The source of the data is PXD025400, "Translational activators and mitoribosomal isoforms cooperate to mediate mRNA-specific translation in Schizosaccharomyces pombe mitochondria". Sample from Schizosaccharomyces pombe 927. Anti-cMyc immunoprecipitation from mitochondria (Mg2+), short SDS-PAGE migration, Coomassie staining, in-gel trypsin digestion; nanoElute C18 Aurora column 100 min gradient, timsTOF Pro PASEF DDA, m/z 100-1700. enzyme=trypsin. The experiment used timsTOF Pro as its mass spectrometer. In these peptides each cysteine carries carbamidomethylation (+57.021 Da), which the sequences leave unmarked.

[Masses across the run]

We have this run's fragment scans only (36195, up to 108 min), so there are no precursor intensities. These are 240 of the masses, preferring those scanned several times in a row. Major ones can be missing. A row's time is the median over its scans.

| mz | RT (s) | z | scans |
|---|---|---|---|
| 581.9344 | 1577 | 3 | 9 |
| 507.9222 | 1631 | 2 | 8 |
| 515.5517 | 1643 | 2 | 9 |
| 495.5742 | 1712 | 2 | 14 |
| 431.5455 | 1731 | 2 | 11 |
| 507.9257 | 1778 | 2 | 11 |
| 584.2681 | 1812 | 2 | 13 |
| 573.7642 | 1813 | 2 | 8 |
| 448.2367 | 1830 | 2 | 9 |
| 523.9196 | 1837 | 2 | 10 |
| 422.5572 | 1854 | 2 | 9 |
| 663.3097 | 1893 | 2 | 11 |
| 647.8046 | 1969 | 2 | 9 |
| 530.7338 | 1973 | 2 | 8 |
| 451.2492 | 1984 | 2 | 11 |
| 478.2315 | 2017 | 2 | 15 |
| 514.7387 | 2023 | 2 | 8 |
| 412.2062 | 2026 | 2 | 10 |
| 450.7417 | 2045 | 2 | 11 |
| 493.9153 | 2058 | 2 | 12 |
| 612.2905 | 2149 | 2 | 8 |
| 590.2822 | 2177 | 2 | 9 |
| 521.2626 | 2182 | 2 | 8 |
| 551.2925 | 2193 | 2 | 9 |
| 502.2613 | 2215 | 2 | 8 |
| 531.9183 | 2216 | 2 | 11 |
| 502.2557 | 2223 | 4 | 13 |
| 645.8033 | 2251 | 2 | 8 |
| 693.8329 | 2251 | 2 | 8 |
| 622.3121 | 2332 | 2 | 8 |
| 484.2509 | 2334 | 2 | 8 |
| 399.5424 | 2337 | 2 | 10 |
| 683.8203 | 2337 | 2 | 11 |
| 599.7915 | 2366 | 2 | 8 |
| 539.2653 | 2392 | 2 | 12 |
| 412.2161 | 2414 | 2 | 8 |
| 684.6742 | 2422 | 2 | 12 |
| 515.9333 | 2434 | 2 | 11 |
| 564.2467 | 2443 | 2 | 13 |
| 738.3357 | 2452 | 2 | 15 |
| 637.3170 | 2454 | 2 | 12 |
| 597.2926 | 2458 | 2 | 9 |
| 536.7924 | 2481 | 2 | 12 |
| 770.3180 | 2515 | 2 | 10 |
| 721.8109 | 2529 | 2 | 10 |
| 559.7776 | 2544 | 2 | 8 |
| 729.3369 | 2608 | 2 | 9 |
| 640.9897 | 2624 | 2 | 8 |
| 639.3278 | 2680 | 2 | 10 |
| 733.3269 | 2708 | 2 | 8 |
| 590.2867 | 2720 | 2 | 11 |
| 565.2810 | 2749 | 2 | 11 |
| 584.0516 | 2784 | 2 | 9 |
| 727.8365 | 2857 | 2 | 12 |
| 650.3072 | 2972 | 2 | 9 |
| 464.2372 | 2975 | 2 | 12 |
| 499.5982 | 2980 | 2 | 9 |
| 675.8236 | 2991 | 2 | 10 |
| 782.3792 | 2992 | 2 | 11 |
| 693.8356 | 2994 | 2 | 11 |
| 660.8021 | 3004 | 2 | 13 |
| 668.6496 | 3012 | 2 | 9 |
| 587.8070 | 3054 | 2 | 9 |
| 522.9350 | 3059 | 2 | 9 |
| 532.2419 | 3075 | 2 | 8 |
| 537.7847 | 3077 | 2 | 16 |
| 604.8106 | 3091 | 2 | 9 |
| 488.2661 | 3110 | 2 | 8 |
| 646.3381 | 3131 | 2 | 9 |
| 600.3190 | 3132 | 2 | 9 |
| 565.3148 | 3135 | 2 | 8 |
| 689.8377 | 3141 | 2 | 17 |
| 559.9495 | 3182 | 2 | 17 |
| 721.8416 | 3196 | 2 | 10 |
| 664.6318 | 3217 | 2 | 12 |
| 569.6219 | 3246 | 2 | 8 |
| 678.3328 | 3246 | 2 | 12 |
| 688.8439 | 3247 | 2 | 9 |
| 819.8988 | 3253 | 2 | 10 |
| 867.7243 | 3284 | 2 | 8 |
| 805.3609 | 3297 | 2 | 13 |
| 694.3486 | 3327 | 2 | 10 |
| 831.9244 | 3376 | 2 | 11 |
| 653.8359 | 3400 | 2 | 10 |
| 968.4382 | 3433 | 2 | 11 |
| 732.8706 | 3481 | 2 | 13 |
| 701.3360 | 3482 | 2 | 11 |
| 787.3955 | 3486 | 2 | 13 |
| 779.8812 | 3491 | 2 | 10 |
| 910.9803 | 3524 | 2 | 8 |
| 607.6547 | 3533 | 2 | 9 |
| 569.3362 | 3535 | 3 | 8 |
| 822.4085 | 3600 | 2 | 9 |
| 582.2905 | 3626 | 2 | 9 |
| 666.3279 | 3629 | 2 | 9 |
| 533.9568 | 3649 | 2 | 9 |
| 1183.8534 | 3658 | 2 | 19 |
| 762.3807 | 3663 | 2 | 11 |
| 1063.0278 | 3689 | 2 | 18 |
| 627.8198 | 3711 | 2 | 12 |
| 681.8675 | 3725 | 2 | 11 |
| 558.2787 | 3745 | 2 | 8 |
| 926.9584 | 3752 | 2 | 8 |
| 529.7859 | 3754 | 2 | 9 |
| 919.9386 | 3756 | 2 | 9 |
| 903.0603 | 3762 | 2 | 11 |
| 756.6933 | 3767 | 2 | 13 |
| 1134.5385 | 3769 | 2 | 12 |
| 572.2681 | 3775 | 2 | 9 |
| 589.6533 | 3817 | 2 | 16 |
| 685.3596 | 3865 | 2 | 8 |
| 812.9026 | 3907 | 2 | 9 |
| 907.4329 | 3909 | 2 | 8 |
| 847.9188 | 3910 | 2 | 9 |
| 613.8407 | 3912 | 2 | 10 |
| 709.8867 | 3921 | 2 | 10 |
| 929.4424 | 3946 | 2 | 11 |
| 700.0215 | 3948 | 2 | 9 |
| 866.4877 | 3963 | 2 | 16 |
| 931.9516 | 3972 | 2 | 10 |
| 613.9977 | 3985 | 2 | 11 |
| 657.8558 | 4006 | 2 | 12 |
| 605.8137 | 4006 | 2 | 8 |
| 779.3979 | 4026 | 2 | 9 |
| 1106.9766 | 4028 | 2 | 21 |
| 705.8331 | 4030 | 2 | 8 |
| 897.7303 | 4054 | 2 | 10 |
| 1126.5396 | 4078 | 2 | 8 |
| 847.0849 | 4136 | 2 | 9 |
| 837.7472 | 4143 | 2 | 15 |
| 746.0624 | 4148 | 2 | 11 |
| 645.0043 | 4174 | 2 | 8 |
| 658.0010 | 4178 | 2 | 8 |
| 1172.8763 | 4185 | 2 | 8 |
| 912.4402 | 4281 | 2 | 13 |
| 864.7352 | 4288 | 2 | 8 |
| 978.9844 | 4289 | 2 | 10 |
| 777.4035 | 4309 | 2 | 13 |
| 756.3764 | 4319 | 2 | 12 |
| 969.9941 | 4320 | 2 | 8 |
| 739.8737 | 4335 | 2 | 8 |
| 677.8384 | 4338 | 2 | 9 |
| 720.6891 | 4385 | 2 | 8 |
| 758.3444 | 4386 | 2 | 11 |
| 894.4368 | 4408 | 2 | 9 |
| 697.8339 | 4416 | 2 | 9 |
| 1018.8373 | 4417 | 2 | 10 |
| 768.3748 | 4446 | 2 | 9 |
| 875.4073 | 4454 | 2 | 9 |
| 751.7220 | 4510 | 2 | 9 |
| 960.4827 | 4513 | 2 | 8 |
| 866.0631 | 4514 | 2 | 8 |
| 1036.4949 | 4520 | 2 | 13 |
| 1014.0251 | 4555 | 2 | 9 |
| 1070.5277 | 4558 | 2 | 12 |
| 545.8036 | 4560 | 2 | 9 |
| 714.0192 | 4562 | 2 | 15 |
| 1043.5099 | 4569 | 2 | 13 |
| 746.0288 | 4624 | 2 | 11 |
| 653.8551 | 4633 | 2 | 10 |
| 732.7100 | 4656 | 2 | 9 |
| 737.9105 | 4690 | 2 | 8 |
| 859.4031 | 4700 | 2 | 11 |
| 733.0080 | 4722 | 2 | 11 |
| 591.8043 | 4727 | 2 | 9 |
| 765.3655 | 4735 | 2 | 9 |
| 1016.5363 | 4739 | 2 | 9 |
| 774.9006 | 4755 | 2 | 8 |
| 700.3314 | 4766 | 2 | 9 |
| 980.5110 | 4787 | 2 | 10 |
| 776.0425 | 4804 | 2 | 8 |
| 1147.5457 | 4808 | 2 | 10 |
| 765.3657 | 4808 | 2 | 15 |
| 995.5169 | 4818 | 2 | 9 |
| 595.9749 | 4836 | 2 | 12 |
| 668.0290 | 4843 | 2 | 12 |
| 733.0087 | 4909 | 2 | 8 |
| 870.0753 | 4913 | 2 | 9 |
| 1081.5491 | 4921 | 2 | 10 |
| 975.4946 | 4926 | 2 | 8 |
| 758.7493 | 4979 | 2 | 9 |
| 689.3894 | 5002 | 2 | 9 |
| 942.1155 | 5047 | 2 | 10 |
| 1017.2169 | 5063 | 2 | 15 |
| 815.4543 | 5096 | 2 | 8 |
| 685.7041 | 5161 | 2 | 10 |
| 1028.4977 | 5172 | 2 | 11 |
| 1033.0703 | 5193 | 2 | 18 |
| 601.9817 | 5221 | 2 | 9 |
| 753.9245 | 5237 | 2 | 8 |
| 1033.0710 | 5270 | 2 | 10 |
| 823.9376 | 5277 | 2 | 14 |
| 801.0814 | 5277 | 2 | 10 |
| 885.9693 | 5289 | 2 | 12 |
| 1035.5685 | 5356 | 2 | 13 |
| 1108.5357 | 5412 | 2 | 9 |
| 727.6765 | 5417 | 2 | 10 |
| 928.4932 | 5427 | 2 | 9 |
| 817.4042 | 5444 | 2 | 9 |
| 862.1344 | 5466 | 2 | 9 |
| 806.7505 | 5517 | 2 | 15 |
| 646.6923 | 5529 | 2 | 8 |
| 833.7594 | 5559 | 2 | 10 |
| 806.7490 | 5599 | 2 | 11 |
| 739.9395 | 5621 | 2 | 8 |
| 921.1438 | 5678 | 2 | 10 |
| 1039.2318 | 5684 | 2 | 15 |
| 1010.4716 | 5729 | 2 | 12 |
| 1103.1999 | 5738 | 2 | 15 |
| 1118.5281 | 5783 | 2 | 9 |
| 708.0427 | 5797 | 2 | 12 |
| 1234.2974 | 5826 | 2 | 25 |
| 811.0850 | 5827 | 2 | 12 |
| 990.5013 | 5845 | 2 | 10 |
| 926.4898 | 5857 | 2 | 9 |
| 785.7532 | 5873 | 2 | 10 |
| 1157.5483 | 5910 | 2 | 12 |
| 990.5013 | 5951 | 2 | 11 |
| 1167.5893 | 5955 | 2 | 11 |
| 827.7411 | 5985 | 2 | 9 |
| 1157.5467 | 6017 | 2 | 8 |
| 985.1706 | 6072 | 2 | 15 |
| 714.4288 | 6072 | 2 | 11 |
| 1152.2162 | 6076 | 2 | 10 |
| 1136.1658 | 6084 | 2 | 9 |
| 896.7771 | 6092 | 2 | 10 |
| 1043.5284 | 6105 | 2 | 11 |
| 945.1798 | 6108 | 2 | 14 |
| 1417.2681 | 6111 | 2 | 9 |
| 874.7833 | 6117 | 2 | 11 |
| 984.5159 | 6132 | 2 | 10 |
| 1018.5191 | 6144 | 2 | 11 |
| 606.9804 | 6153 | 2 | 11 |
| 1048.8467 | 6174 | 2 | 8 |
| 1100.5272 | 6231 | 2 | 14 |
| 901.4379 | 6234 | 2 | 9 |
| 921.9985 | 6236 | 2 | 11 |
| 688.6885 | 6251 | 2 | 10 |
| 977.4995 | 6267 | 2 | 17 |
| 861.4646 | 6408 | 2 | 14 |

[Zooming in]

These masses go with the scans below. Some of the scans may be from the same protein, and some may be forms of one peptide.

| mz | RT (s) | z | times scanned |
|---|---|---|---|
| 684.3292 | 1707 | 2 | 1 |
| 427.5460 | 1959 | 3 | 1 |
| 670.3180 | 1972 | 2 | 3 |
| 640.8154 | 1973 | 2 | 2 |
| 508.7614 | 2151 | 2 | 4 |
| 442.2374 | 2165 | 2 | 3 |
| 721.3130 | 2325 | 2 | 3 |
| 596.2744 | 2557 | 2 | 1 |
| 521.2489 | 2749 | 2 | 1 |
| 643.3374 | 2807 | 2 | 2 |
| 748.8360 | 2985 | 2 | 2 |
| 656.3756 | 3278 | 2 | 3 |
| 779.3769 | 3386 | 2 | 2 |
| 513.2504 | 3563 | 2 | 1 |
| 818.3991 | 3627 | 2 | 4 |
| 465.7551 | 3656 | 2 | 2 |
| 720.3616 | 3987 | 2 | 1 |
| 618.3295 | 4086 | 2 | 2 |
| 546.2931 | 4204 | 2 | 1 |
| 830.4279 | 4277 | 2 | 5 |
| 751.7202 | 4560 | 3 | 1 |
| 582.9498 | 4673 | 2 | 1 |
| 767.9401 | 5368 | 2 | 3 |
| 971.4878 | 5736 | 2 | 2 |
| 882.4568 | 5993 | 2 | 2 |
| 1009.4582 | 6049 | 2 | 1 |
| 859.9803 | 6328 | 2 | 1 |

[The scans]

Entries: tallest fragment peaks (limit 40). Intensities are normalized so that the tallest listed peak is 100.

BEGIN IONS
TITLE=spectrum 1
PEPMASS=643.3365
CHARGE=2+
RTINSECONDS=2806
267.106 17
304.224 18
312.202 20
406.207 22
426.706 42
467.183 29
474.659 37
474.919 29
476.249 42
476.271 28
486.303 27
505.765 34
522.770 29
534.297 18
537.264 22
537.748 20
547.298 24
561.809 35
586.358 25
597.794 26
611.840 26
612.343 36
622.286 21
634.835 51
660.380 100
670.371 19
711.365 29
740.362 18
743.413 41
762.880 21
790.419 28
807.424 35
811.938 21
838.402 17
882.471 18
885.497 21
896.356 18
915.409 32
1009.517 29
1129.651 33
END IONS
Best hit: VIEHM[Oxidation]IAPGFR (0.99)
Ion assignments: 660.380: y6, 634.835: precursor-17^2, 807.424: y7, 1009.517: y9-64, 476.271: y4, 547.298: y5, 537.264: y9^2

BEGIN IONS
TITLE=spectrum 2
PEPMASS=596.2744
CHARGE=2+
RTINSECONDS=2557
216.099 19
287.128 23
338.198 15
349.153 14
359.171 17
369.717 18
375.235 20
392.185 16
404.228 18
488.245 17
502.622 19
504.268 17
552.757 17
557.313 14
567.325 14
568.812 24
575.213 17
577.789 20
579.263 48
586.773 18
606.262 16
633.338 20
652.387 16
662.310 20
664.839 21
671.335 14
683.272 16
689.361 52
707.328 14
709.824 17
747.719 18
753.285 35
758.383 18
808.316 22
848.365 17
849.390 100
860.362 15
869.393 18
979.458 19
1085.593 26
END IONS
Best hit: DGGICNEAISR (0.90)
Ion assignments: 849.390: y7, 689.361: y6, 375.235: y3, 557.313: y5-18, 671.335: y6-18

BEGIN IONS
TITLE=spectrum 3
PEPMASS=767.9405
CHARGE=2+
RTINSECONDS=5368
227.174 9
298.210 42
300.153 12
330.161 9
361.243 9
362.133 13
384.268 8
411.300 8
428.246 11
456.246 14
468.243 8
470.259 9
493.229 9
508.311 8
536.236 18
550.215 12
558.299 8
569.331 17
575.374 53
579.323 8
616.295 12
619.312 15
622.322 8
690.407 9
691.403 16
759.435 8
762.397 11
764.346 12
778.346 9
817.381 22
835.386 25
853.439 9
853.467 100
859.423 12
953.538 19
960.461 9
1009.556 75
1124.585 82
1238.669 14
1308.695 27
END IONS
Best hit: IIALDGVYDTIITK (0.99)
Ion assignments: 853.467: y7, 1124.585: y10, 1009.556: y9, 575.374: y5, 298.210: b3, 1308.695: y12, 300.153: int ALD, 227.174: b2, 493.229: int YDTI, 361.243: y3, 690.407: y6, 508.311: b5-18, 411.300: b4, 759.435: precursor-17^2

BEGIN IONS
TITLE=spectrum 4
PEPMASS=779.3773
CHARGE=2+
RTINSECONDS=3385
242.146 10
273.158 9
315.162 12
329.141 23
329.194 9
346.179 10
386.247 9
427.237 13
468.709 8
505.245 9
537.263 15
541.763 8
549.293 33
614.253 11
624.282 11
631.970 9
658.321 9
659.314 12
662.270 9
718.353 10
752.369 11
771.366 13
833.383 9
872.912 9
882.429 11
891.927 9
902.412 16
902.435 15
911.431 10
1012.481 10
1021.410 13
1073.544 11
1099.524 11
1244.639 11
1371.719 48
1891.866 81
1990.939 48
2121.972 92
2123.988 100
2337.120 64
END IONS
Best hit: no reliable match

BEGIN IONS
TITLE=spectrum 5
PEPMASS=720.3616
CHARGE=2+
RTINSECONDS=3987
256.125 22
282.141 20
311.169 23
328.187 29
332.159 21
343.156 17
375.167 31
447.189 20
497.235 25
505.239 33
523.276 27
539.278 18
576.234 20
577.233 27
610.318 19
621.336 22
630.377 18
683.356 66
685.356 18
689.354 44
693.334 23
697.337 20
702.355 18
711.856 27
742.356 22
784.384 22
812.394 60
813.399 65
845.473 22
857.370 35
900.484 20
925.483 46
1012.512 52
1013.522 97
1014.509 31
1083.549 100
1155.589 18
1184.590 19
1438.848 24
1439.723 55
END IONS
Best hit: GPTTASIEYFTPR (0.99)
Ion assignments: 1083.549: y9, 683.356: y5, 812.394: y6, 1439.723: precursor, 1012.512: y8, 925.483: y7, 711.856: precursor-17^2, 497.235: b6-18, 256.125: b3, 610.318: b7-18, 1184.590: y10

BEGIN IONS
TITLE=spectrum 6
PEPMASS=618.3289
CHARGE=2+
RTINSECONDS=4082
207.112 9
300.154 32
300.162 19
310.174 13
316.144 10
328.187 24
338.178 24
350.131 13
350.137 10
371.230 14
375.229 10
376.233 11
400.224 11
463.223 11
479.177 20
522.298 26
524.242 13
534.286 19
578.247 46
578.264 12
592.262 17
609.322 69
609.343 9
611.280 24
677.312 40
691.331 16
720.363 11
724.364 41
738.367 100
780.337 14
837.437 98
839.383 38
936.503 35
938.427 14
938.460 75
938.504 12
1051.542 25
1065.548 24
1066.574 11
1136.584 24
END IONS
Best hit: VAEVVESFDIK (0.99)
Ion assignments: 738.367: y6, 837.437: y7, 609.322: y5, 936.503: y8, 300.154: b3, 522.298: y4, 1136.584: y10, 328.187: int EVV, 1065.548: y9, 479.177: int ESFD, 310.174: int EVV-18, 720.363: y6-18, 463.223: int VESF, 350.137: int SFD, 375.229: y3

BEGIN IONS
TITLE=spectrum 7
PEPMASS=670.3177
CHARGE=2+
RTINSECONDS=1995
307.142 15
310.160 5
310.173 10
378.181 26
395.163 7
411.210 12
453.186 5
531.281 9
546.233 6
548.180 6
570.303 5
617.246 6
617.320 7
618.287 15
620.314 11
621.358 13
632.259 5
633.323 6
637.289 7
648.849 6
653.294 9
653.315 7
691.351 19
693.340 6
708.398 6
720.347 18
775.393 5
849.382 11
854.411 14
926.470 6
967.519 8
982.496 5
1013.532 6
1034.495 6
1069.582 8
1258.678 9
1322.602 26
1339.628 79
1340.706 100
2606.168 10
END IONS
Best hit: NQDKYAEIACK (0.99)
Ion assignments: 1339.628: precursor, 378.181: y3, 691.351: y6, 307.142: y2, 854.411: y7, 849.382: b7, 620.314: y5, 632.259: b5-17, 982.496: y8

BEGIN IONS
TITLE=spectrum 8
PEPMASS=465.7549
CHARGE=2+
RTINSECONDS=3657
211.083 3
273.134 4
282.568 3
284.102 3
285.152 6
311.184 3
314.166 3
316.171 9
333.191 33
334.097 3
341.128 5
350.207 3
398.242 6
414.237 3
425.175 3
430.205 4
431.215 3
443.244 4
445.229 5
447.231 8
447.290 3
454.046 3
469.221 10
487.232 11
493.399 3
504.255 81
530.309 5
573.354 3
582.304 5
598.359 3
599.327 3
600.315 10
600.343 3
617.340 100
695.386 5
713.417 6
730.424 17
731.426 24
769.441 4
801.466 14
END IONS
Best hit: EALLGNWK (0.99)
Ion assignments: 617.340: y5, 504.255: y4, 333.191: y2, 730.424: y6, 801.466: y7, 487.232: y4-17, 600.315: y5-17, 316.171: y2-17, 447.231: y3, 398.242: int LLGN, 430.205: y3-17, 314.166: b3

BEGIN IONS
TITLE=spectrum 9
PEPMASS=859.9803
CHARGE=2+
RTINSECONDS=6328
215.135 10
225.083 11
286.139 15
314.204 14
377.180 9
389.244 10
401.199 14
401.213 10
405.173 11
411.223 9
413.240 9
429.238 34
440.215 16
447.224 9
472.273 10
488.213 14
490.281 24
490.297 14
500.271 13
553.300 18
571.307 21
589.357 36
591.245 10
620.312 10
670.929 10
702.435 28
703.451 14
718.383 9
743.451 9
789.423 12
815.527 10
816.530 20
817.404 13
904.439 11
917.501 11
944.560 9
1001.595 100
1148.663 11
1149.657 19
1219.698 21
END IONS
Best hit: TLVDAAFGEILVTLEK (0.99)
Ion assignments: 1001.595: y9, 589.357: y5, 429.238: b4, 702.435: y6, 490.281: y4, 571.307: b6, 1219.698: y11, 553.300: b6-18, 286.139: int VDA, 314.204: b3, 500.271: b5, 904.439: b9, 1148.663: y10, 815.527: y7, 472.273: y4-18, 389.244: y3, 447.224: int FGEI, 411.223: b4-18, 718.383: b7, 944.560: y8, 413.240: int GEIL

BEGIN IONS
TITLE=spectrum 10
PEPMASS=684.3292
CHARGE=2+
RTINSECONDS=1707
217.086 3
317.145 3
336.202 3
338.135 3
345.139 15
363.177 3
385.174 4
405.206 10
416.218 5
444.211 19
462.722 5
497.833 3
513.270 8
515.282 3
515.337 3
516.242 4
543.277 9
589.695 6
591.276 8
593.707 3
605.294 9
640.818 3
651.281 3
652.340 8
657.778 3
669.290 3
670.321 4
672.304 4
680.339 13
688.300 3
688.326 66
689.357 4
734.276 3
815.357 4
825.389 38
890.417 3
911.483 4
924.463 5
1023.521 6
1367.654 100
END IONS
Best hit: SAGEVVHPGETER (0.99)
Ion assignments: 1367.654: precursor, 688.326: y6, 825.389: y7, 444.211: b5, 345.139: b4, 680.339: b7, 405.206: y3, 543.277: b6, 605.294: y11^2, 652.340: a7, 591.276: y5, 1023.521: y9, 924.463: y8, 462.722: y8^2, 516.242: y4-18, 385.174: int PGET, 670.321: y6-18, 515.282: a6, 640.818: y12^2, 317.145: a4, 336.202: int VVH

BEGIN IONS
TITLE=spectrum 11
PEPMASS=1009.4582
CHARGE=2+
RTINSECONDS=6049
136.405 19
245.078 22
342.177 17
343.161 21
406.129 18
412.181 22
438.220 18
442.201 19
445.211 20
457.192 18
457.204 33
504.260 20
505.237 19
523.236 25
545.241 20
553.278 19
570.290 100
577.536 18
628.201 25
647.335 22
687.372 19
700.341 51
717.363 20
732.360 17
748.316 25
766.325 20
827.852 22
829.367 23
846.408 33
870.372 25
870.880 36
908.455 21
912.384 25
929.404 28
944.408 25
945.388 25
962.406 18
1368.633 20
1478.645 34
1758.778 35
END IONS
Best hit: DLNNLFEKYDNEFDEL (0.90)
Ion assignments: 570.290: b5, 700.341: b6-17, 870.880: b14-17^2, 1478.645: b12-17, 457.204: b4, 846.408: b7, 748.316: y6-18, 523.236: y4, 870.372: b14-18^2, 829.367: b7-17, 245.078: int DE, 343.161: b3, 766.325: y6, 717.363: b6, 505.237: y4-18, 342.177: int LNN

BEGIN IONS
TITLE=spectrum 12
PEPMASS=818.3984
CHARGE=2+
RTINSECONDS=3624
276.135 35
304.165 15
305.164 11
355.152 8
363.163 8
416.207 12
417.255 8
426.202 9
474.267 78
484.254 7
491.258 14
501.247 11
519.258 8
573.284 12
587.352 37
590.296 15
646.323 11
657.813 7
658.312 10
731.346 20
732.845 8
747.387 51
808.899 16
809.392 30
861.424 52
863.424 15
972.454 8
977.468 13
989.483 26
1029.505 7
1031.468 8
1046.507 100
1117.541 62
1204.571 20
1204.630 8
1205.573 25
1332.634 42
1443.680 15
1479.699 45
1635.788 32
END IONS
Best hit: GVFQSAGQNCIGIER (0.99)
Ion assignments: 1046.507: y9, 474.267: y4, 1117.541: y10, 861.424: y7, 747.387: y6, 1479.699: y13, 1332.634: b13, 587.352: y5, 276.135: int FQ, 1635.788: precursor, 809.392: precursor-18^2, 989.483: y8, 1205.573: y11 13C, 731.346: y13-18^2, 1204.571: y11, 590.296: b6, 304.165: b3, 1443.680: b14-18, 491.258: a5, 501.247: b5-18, 658.312: y12-17^2, 363.163: int FQS, 519.258: b5, 972.454: y8-17, 657.813: y12-18^2

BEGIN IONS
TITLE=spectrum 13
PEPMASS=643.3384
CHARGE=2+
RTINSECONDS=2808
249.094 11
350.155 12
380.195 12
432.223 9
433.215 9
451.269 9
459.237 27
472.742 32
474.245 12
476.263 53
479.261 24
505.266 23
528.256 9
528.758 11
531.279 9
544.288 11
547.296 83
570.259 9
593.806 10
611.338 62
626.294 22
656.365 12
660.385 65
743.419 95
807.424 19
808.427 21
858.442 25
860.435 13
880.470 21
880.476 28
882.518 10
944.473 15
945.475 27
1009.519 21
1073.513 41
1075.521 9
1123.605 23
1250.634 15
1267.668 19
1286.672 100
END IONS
Same precursor as scan 1 and at about the same time. Shared peaks include scan 1's y4, y5, y6 and y7.
Best hit: VIEHM[Oxidation]IAPGFR (0.99)
Ion assignments: 743.419: y7-64, 547.296: y5, 660.385: y6, 611.338: precursor-64^2, 476.263: y4, 1073.513: y9, 472.742: y8^2, 880.476: y8-64, 459.237: y4-17, 479.261: b4, 626.294: b5, 1009.519: y9-64, 807.424: y7, 944.473: y8, 380.195: int IEH, 528.758: y9-17^2, 593.806: y10^2, 528.256: y9-18^2, 451.269: a4

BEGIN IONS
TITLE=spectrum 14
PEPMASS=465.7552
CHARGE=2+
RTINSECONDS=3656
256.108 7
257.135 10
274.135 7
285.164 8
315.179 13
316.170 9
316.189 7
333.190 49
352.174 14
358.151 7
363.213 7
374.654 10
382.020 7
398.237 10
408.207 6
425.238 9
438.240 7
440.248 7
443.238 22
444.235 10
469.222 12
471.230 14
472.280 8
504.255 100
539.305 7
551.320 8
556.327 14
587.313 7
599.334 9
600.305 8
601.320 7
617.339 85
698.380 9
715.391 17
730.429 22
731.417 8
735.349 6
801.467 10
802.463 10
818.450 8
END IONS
The same precursor as scan 8 and at about the same time. Shared peaks include that scan's y2, y4, y5, y6 and y7.
Best hit: EALLGNWK (0.99)
Ion assignments: 504.255: y4, 617.339: y5, 333.190: y2, 730.429: y6, 315.179: y2-18, 398.237: int LLGN, 802.463: y7 13C, 801.467: y7, 316.170: y2-17, 600.305: y5-17, 358.151: int GNW

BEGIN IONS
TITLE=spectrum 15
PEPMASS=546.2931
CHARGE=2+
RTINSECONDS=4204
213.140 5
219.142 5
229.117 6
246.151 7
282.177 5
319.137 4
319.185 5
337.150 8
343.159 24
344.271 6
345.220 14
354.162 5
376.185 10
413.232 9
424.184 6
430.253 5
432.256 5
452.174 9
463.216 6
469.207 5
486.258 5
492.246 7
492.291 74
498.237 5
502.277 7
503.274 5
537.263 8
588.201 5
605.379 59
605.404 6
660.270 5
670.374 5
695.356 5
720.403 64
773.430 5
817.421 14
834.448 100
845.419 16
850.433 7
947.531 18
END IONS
Best hit: GSLNDLFVAR (0.99)
Ion assignments: 834.448: y7, 492.291: y4, 720.403: y6, 605.379: y5, 343.159: int LND, 947.531: y8, 817.421: y7-17, 345.220: y3, 376.185: int DLF, 229.117: int DL, 469.207: b5-18

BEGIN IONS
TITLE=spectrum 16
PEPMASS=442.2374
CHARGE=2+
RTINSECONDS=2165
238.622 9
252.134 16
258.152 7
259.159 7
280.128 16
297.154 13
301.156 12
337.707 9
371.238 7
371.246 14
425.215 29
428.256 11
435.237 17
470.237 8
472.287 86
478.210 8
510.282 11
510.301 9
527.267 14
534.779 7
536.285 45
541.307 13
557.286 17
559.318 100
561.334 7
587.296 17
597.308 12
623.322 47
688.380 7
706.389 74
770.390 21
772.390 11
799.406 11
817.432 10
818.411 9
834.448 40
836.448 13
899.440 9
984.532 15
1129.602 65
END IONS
Best hit: LKMYNSK (0.25) or something unlisted (0.75)
Ion assignments: 536.285: b4, 770.390: y6

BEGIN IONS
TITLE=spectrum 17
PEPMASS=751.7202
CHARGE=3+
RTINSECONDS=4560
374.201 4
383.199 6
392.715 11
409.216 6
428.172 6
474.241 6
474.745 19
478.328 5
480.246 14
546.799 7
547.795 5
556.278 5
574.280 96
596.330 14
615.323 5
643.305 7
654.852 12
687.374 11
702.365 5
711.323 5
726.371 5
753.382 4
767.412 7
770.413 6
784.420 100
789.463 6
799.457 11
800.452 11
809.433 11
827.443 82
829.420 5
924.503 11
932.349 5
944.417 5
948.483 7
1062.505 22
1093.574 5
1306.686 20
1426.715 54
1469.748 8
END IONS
Best hit: FSAIHTGIPPAVDYPIPDSQK (0.99)
Ion assignments: 784.420: y7, 574.280: y5, 827.443: b8, 1426.715: y13, 1062.505: y9, 1306.686: b13, 480.246: int PPAVD, 596.330: b12^2, 809.433: b8-18, 392.715: y7^2, 687.374: y6, 924.503: b9, 1469.748: b14, 546.799: b11^2, 770.413: y14^2, 474.241: y8^2, 726.371: b14-18^2, 556.278: b5

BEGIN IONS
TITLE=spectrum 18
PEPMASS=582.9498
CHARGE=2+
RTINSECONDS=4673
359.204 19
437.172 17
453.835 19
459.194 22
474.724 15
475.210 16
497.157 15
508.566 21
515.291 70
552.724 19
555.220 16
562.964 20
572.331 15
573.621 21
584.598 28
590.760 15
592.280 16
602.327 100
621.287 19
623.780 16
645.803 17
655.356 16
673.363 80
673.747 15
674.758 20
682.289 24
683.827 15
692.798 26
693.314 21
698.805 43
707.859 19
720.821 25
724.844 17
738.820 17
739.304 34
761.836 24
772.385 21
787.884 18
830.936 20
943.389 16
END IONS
Best hit: no reliable match

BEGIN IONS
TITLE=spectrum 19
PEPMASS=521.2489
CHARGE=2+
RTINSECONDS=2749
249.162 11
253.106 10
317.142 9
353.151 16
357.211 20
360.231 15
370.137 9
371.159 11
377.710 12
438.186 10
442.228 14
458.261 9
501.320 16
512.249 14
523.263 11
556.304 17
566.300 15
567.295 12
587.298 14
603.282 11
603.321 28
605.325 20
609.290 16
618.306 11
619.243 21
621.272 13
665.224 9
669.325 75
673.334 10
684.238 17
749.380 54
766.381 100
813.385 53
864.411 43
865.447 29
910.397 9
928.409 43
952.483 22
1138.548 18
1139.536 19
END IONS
Best hit: LDGSFM[Oxidation]EVK (0.90)
Ion assignments: 669.325: y5, 749.380: y7-64, 813.385: y7, 928.409: y8, 864.411: y8-64, 605.325: y5-64, 357.211: y3-18, 512.249: precursor-18^2, 458.261: y4-64, 910.397: y8-18

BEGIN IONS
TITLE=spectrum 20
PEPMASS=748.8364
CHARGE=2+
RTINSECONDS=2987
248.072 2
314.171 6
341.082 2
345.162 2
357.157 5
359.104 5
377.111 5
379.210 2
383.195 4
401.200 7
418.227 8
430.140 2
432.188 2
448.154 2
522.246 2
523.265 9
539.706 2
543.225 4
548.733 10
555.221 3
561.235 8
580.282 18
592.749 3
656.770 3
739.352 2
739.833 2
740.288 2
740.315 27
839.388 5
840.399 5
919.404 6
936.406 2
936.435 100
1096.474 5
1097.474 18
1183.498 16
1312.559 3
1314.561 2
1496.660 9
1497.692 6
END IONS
Best hit: AIESCPVCGGSGFR (0.99)
Ion assignments: 936.435: y9, 740.315: y7, 580.282: y6, 1183.498: y11, 548.733: y10^2, 1496.660: precursor, 523.265: y5, 561.235: b5, 401.200: b4, 919.404: y9-17, 314.171: b3, 357.157: int CPV, 359.104: int ESC-18, 840.399: y8 13C, 839.388: y8, 1096.474: y10, 377.111: int ESC, 383.195: b4-18, 543.225: b5-18, 656.770: y12^2, 1312.559: y12, 739.833: precursor-18^2, 248.072: int SC, 739.352: b7-18, 379.210: y3

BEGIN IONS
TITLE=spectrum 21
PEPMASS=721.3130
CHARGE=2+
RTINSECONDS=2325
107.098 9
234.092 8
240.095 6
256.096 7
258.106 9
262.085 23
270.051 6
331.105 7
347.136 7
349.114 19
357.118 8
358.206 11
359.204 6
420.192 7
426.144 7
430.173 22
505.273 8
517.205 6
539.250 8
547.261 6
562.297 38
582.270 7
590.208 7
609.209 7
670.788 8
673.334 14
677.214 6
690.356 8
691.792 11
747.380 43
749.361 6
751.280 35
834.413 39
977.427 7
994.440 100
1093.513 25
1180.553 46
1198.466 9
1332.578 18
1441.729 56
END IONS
Best hit: TCSVCSGQGFNPK (0.99)
Ion assignments: 994.440: y9, 1180.553: y11, 747.380: y7, 834.413: y8, 562.297: y5, 1093.513: y10, 262.085: b2, 430.173: b4-18, 349.114: b3, 673.334: y6-17, 358.206: y3, 1198.466: b11, 690.356: y6, 505.273: y4, 234.092: a2, 670.788: y12^2, 590.208: b5-18, 347.136: int CSV, 582.270: y11-17^2, 977.427: y9-17, 331.105: b3-18, 547.261: y10^2

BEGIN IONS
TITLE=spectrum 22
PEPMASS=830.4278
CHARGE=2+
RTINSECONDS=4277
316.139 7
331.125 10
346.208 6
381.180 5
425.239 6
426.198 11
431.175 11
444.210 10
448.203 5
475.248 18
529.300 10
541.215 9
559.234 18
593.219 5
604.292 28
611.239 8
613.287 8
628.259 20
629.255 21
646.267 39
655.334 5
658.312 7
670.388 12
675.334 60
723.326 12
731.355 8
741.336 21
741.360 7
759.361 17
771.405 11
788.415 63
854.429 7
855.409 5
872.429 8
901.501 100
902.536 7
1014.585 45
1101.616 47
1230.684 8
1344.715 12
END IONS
Best hit: SDIDQSIILAEEAQK (0.99)
Ion assignments: 901.501: y8, 788.415: y7, 675.334: y6, 1101.616: y10, 1014.585: y9, 646.267: b6, 604.292: y5, 741.336: b7-18, 628.259: b6-18, 475.248: y4, 559.234: b5, 759.361: b7, 1344.715: y12, 431.175: b4, 331.125: int DQS, 444.210: int IDQS, 541.215: b5-18, 872.429: b8, 731.355: a7, 658.312: y6-17, 854.429: b8-18, 346.208: y3, 855.409: b8-17

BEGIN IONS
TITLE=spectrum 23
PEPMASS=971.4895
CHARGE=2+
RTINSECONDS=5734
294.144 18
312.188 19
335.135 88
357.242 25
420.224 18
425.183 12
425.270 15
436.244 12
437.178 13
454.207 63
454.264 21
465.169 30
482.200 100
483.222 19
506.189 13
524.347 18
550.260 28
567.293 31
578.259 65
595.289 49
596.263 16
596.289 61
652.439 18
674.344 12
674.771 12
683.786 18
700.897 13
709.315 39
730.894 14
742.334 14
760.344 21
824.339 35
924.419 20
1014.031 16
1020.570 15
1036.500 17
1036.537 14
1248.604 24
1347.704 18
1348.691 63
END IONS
Best hit: GNYFLPTLLVDATNEM[Oxidation]K (0.90)
Ion assignments: 482.200: b4, 335.135: b3, 578.259: b5-17, 454.207: a4, 595.289: b5, 709.315: y6, 824.339: y7, 567.293: a5, 465.169: b4-17, 760.344: y7-64, 294.144: y2, 1347.704: y12, 524.347: int PTLLV, 1036.500: y9, 730.894: y13^2, 674.344: y12^2, 425.183: int NYF

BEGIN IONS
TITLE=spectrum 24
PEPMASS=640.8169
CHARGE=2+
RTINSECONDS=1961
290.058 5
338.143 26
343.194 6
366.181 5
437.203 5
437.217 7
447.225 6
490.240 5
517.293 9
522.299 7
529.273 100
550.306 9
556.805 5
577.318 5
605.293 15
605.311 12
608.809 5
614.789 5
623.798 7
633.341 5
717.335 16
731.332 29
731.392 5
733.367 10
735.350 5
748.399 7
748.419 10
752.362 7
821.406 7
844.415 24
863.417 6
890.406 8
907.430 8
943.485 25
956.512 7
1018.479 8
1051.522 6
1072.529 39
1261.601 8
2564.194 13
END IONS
Best hit: AHEVLSDPEQR (0.99)
Ion assignments: 529.273: y4, 1072.529: y9, 731.332: y6, 338.143: b3, 943.485: y8, 844.415: y7, 605.293: y10^2, 550.306: b5, 752.362: b7, 437.217: b4

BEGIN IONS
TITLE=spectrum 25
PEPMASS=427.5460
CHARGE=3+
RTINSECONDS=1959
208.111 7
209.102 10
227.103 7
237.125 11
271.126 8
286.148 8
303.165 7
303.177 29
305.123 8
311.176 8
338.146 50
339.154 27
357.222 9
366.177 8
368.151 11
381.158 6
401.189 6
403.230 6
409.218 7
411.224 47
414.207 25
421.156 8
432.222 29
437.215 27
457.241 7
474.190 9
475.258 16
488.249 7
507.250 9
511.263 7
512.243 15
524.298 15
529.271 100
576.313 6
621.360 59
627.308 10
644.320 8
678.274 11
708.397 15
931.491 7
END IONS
Same neutral mass as scan 24, at another charge and at about the same time. The peaks in common include that scan's b3, b4 and y4.
Best hit: AHEVLSDPEQR (0.99)
Ion assignments: 529.271: y4, 338.146: b3, 303.177: y2, 432.222: y3, 437.215: b4, 414.207: y3-18, 512.243: y4-17, 209.102: b2, 366.177: int HEV, 286.148: y2-17, 511.263: y4-18, 227.103: int PE, 409.218: a4

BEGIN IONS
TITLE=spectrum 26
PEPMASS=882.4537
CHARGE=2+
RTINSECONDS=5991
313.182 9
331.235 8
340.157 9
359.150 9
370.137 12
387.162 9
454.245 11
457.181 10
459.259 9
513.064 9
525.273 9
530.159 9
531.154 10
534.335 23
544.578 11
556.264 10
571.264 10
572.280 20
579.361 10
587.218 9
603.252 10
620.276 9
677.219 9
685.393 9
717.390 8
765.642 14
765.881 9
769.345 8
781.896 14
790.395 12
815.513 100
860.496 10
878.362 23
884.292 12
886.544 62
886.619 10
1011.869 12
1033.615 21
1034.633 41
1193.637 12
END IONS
Best hit: IAQEECFAPIALVFR (0.99)
Ion assignments: 815.513: y7, 886.544: y8, 878.362: b7, 534.335: y4, 1033.615: y9, 1193.637: y10, 790.395: y13^2, 571.264: b5, 313.182: b3

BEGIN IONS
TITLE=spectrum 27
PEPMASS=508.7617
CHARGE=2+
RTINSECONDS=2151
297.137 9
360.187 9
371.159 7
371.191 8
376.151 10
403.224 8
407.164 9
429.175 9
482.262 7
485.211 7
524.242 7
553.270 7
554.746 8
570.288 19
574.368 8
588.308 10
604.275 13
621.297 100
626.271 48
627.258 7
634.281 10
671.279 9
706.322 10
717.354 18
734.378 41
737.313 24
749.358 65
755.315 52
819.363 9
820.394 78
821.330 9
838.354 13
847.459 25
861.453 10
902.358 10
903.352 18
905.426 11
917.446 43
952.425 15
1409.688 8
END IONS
Best hit: VPAGAPEGYR (0.99)
Ion assignments: 621.297: y5, 820.394: y8, 749.358: y7, 917.446: y9, 604.275: y5-17, 524.242: y4

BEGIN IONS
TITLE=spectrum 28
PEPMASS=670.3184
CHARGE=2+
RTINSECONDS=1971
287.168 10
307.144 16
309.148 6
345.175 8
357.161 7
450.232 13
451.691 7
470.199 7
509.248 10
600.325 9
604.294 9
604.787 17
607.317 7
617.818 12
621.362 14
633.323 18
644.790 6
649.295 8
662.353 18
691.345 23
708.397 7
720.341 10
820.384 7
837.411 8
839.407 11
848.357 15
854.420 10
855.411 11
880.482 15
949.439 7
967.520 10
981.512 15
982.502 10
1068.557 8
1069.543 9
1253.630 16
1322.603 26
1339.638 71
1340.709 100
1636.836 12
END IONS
The same precursor as scan 7 and at about the same time. Recurring here: scan 7's y2, y6, y7 and y8.
Best hit: NQDKYAEIACK (0.99)
Ion assignments: 1339.638: precursor, 691.345: y6, 604.787: y10-17^2, 307.144: y2, 720.341: b6, 982.502: y8, 854.420: y7, 604.294: y10-18^2, 649.295: b5

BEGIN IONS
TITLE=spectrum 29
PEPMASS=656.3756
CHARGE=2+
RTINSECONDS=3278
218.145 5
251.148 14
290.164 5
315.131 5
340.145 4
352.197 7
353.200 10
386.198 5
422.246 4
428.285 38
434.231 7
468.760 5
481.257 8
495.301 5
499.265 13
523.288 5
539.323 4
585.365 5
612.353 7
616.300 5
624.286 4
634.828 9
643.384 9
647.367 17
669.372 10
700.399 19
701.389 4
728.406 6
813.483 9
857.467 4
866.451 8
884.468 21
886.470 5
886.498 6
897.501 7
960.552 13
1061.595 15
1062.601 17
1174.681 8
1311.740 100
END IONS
Best hit: HITFIGSQPIAK (0.99)
Ion assignments: 1311.740: precursor, 428.285: y4, 884.468: b8, 700.399: y7, 1062.601: y10 13C, 647.367: precursor-18^2, 1061.595: y10, 251.148: b2, 960.552: y9, 499.265: b4, 669.372: b6, 813.483: y8, 643.384: y6, 481.257: b4-18, 1174.681: y11, 866.451: b8-18, 352.197: b3, 612.353: b5, 539.323: y5-17

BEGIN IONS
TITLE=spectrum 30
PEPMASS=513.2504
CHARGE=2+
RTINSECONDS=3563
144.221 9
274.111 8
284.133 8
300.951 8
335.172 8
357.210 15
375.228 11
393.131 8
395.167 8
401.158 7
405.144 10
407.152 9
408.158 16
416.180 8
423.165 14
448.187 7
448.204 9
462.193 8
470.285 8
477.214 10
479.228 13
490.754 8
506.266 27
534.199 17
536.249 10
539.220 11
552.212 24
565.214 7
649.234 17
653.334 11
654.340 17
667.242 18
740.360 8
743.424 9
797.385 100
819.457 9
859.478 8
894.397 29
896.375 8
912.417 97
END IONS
Relative to scan 19, this peptide measures about 16.00 Da lighter. Moved by the same mass: scan 19's y5 to 653.334, y7 to 797.385, y8 to 912.417.
Best hit: LDGSFMEVK (0.99)
Ion assignments: 797.385: y7, 912.417: y8, 894.397: y8-18, 506.266: y4, 408.158: int FME, 357.210: y3-18, 375.228: y3, 653.334: y5, 448.204: y8-17^2, 740.360: y6

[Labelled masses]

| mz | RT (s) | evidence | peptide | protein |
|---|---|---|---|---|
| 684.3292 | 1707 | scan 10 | SAGEVVHPGETER | spj1 |
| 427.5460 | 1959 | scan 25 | AHEVLSDPEQR | spj1 |
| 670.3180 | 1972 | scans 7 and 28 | NQDKYAEIACK | SPBC21C3.15c |
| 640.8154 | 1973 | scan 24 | AHEVLSDPEQR | spj1 |
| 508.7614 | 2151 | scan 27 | VPAGAPEGYR | spj1 |
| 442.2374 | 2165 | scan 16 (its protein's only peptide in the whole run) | LKMYNSK (only a guess) | prp16, if the peptide is right (rests on one peptide) |
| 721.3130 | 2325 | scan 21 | TCSVCSGQGFNPK | spj1 |
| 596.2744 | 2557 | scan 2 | DGGICNEAISR | trp1 |
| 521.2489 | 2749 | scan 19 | LDGSFM[Oxidation]EVK | spj1 |
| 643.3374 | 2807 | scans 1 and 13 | VIEHM[Oxidation]IAPGFR | spj1 |
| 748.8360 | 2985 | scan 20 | AIESCPVCGGSGFR | spj1 |
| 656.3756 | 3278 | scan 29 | HITFIGSQPIAK | SPBC21C3.15c |
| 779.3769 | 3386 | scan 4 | unknown | - |
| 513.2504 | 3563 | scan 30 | LDGSFMEVK | spj1 |
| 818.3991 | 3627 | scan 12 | GVFQSAGQNCIGIER | SPBC21C3.15c |
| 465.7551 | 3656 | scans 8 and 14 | EALLGNWK | spj1 |
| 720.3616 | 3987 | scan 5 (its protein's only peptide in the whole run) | GPTTASIEYFTPR | mug154 (rests on one peptide) |
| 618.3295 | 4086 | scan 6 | VAEVVESFDIK | spj1 |
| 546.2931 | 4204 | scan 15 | GSLNDLFVAR | trp1 |
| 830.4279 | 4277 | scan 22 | SDIDQSIILAEEAQK | SPBC21C3.15c |
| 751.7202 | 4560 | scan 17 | FSAIHTGIPPAVDYPIPDSQK | SPBC21C3.15c |
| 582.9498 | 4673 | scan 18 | unknown | - |
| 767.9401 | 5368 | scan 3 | IIALDGVYDTIITK | SPBC21C3.15c |
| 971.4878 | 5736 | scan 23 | GNYFLPTLLVDATNEM[Oxidation]K | SPBC21C3.15c |
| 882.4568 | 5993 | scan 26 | IAQEECFAPIALVFR | SPBC21C3.15c |
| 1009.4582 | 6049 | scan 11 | DLNNLFEKYDNEFDEL | spj1 |
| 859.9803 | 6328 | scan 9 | TLVDAAFGEILVTLEK | SPBC21C3.15c |

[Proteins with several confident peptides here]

- Scans 1, 6, 8, 10, 11, 13, 14, 19, 20, 21, 24, 25, 27 and 30: 10 peptides of DnaJ-related protein spj1 (spj1, O94625). These scans cover residues 55-65, 150-162, 168-192, 221-241, 289-296, 302-310, 312-324 and 366-381 of its 381 residues.
- Scans 2 and 15: 2 peptides of Multifunctional tryptophan biosynthesis protein (trp1, Q92370). These scans cover residues 87-97 and 355-364 of its 759 residues.
- Scans 3, 7, 9, 12, 17, 22, 23, 26, 28 and 29: 9 peptides of Putative aldehyde dehydrogenase-like protein C21C3 (SPBC21C3.15c, Q9P7K9). These scans cover residues 25-39, 63-73, 78-93, 212-223, 264-292, 353-384 and 472-492 of its 522 residues.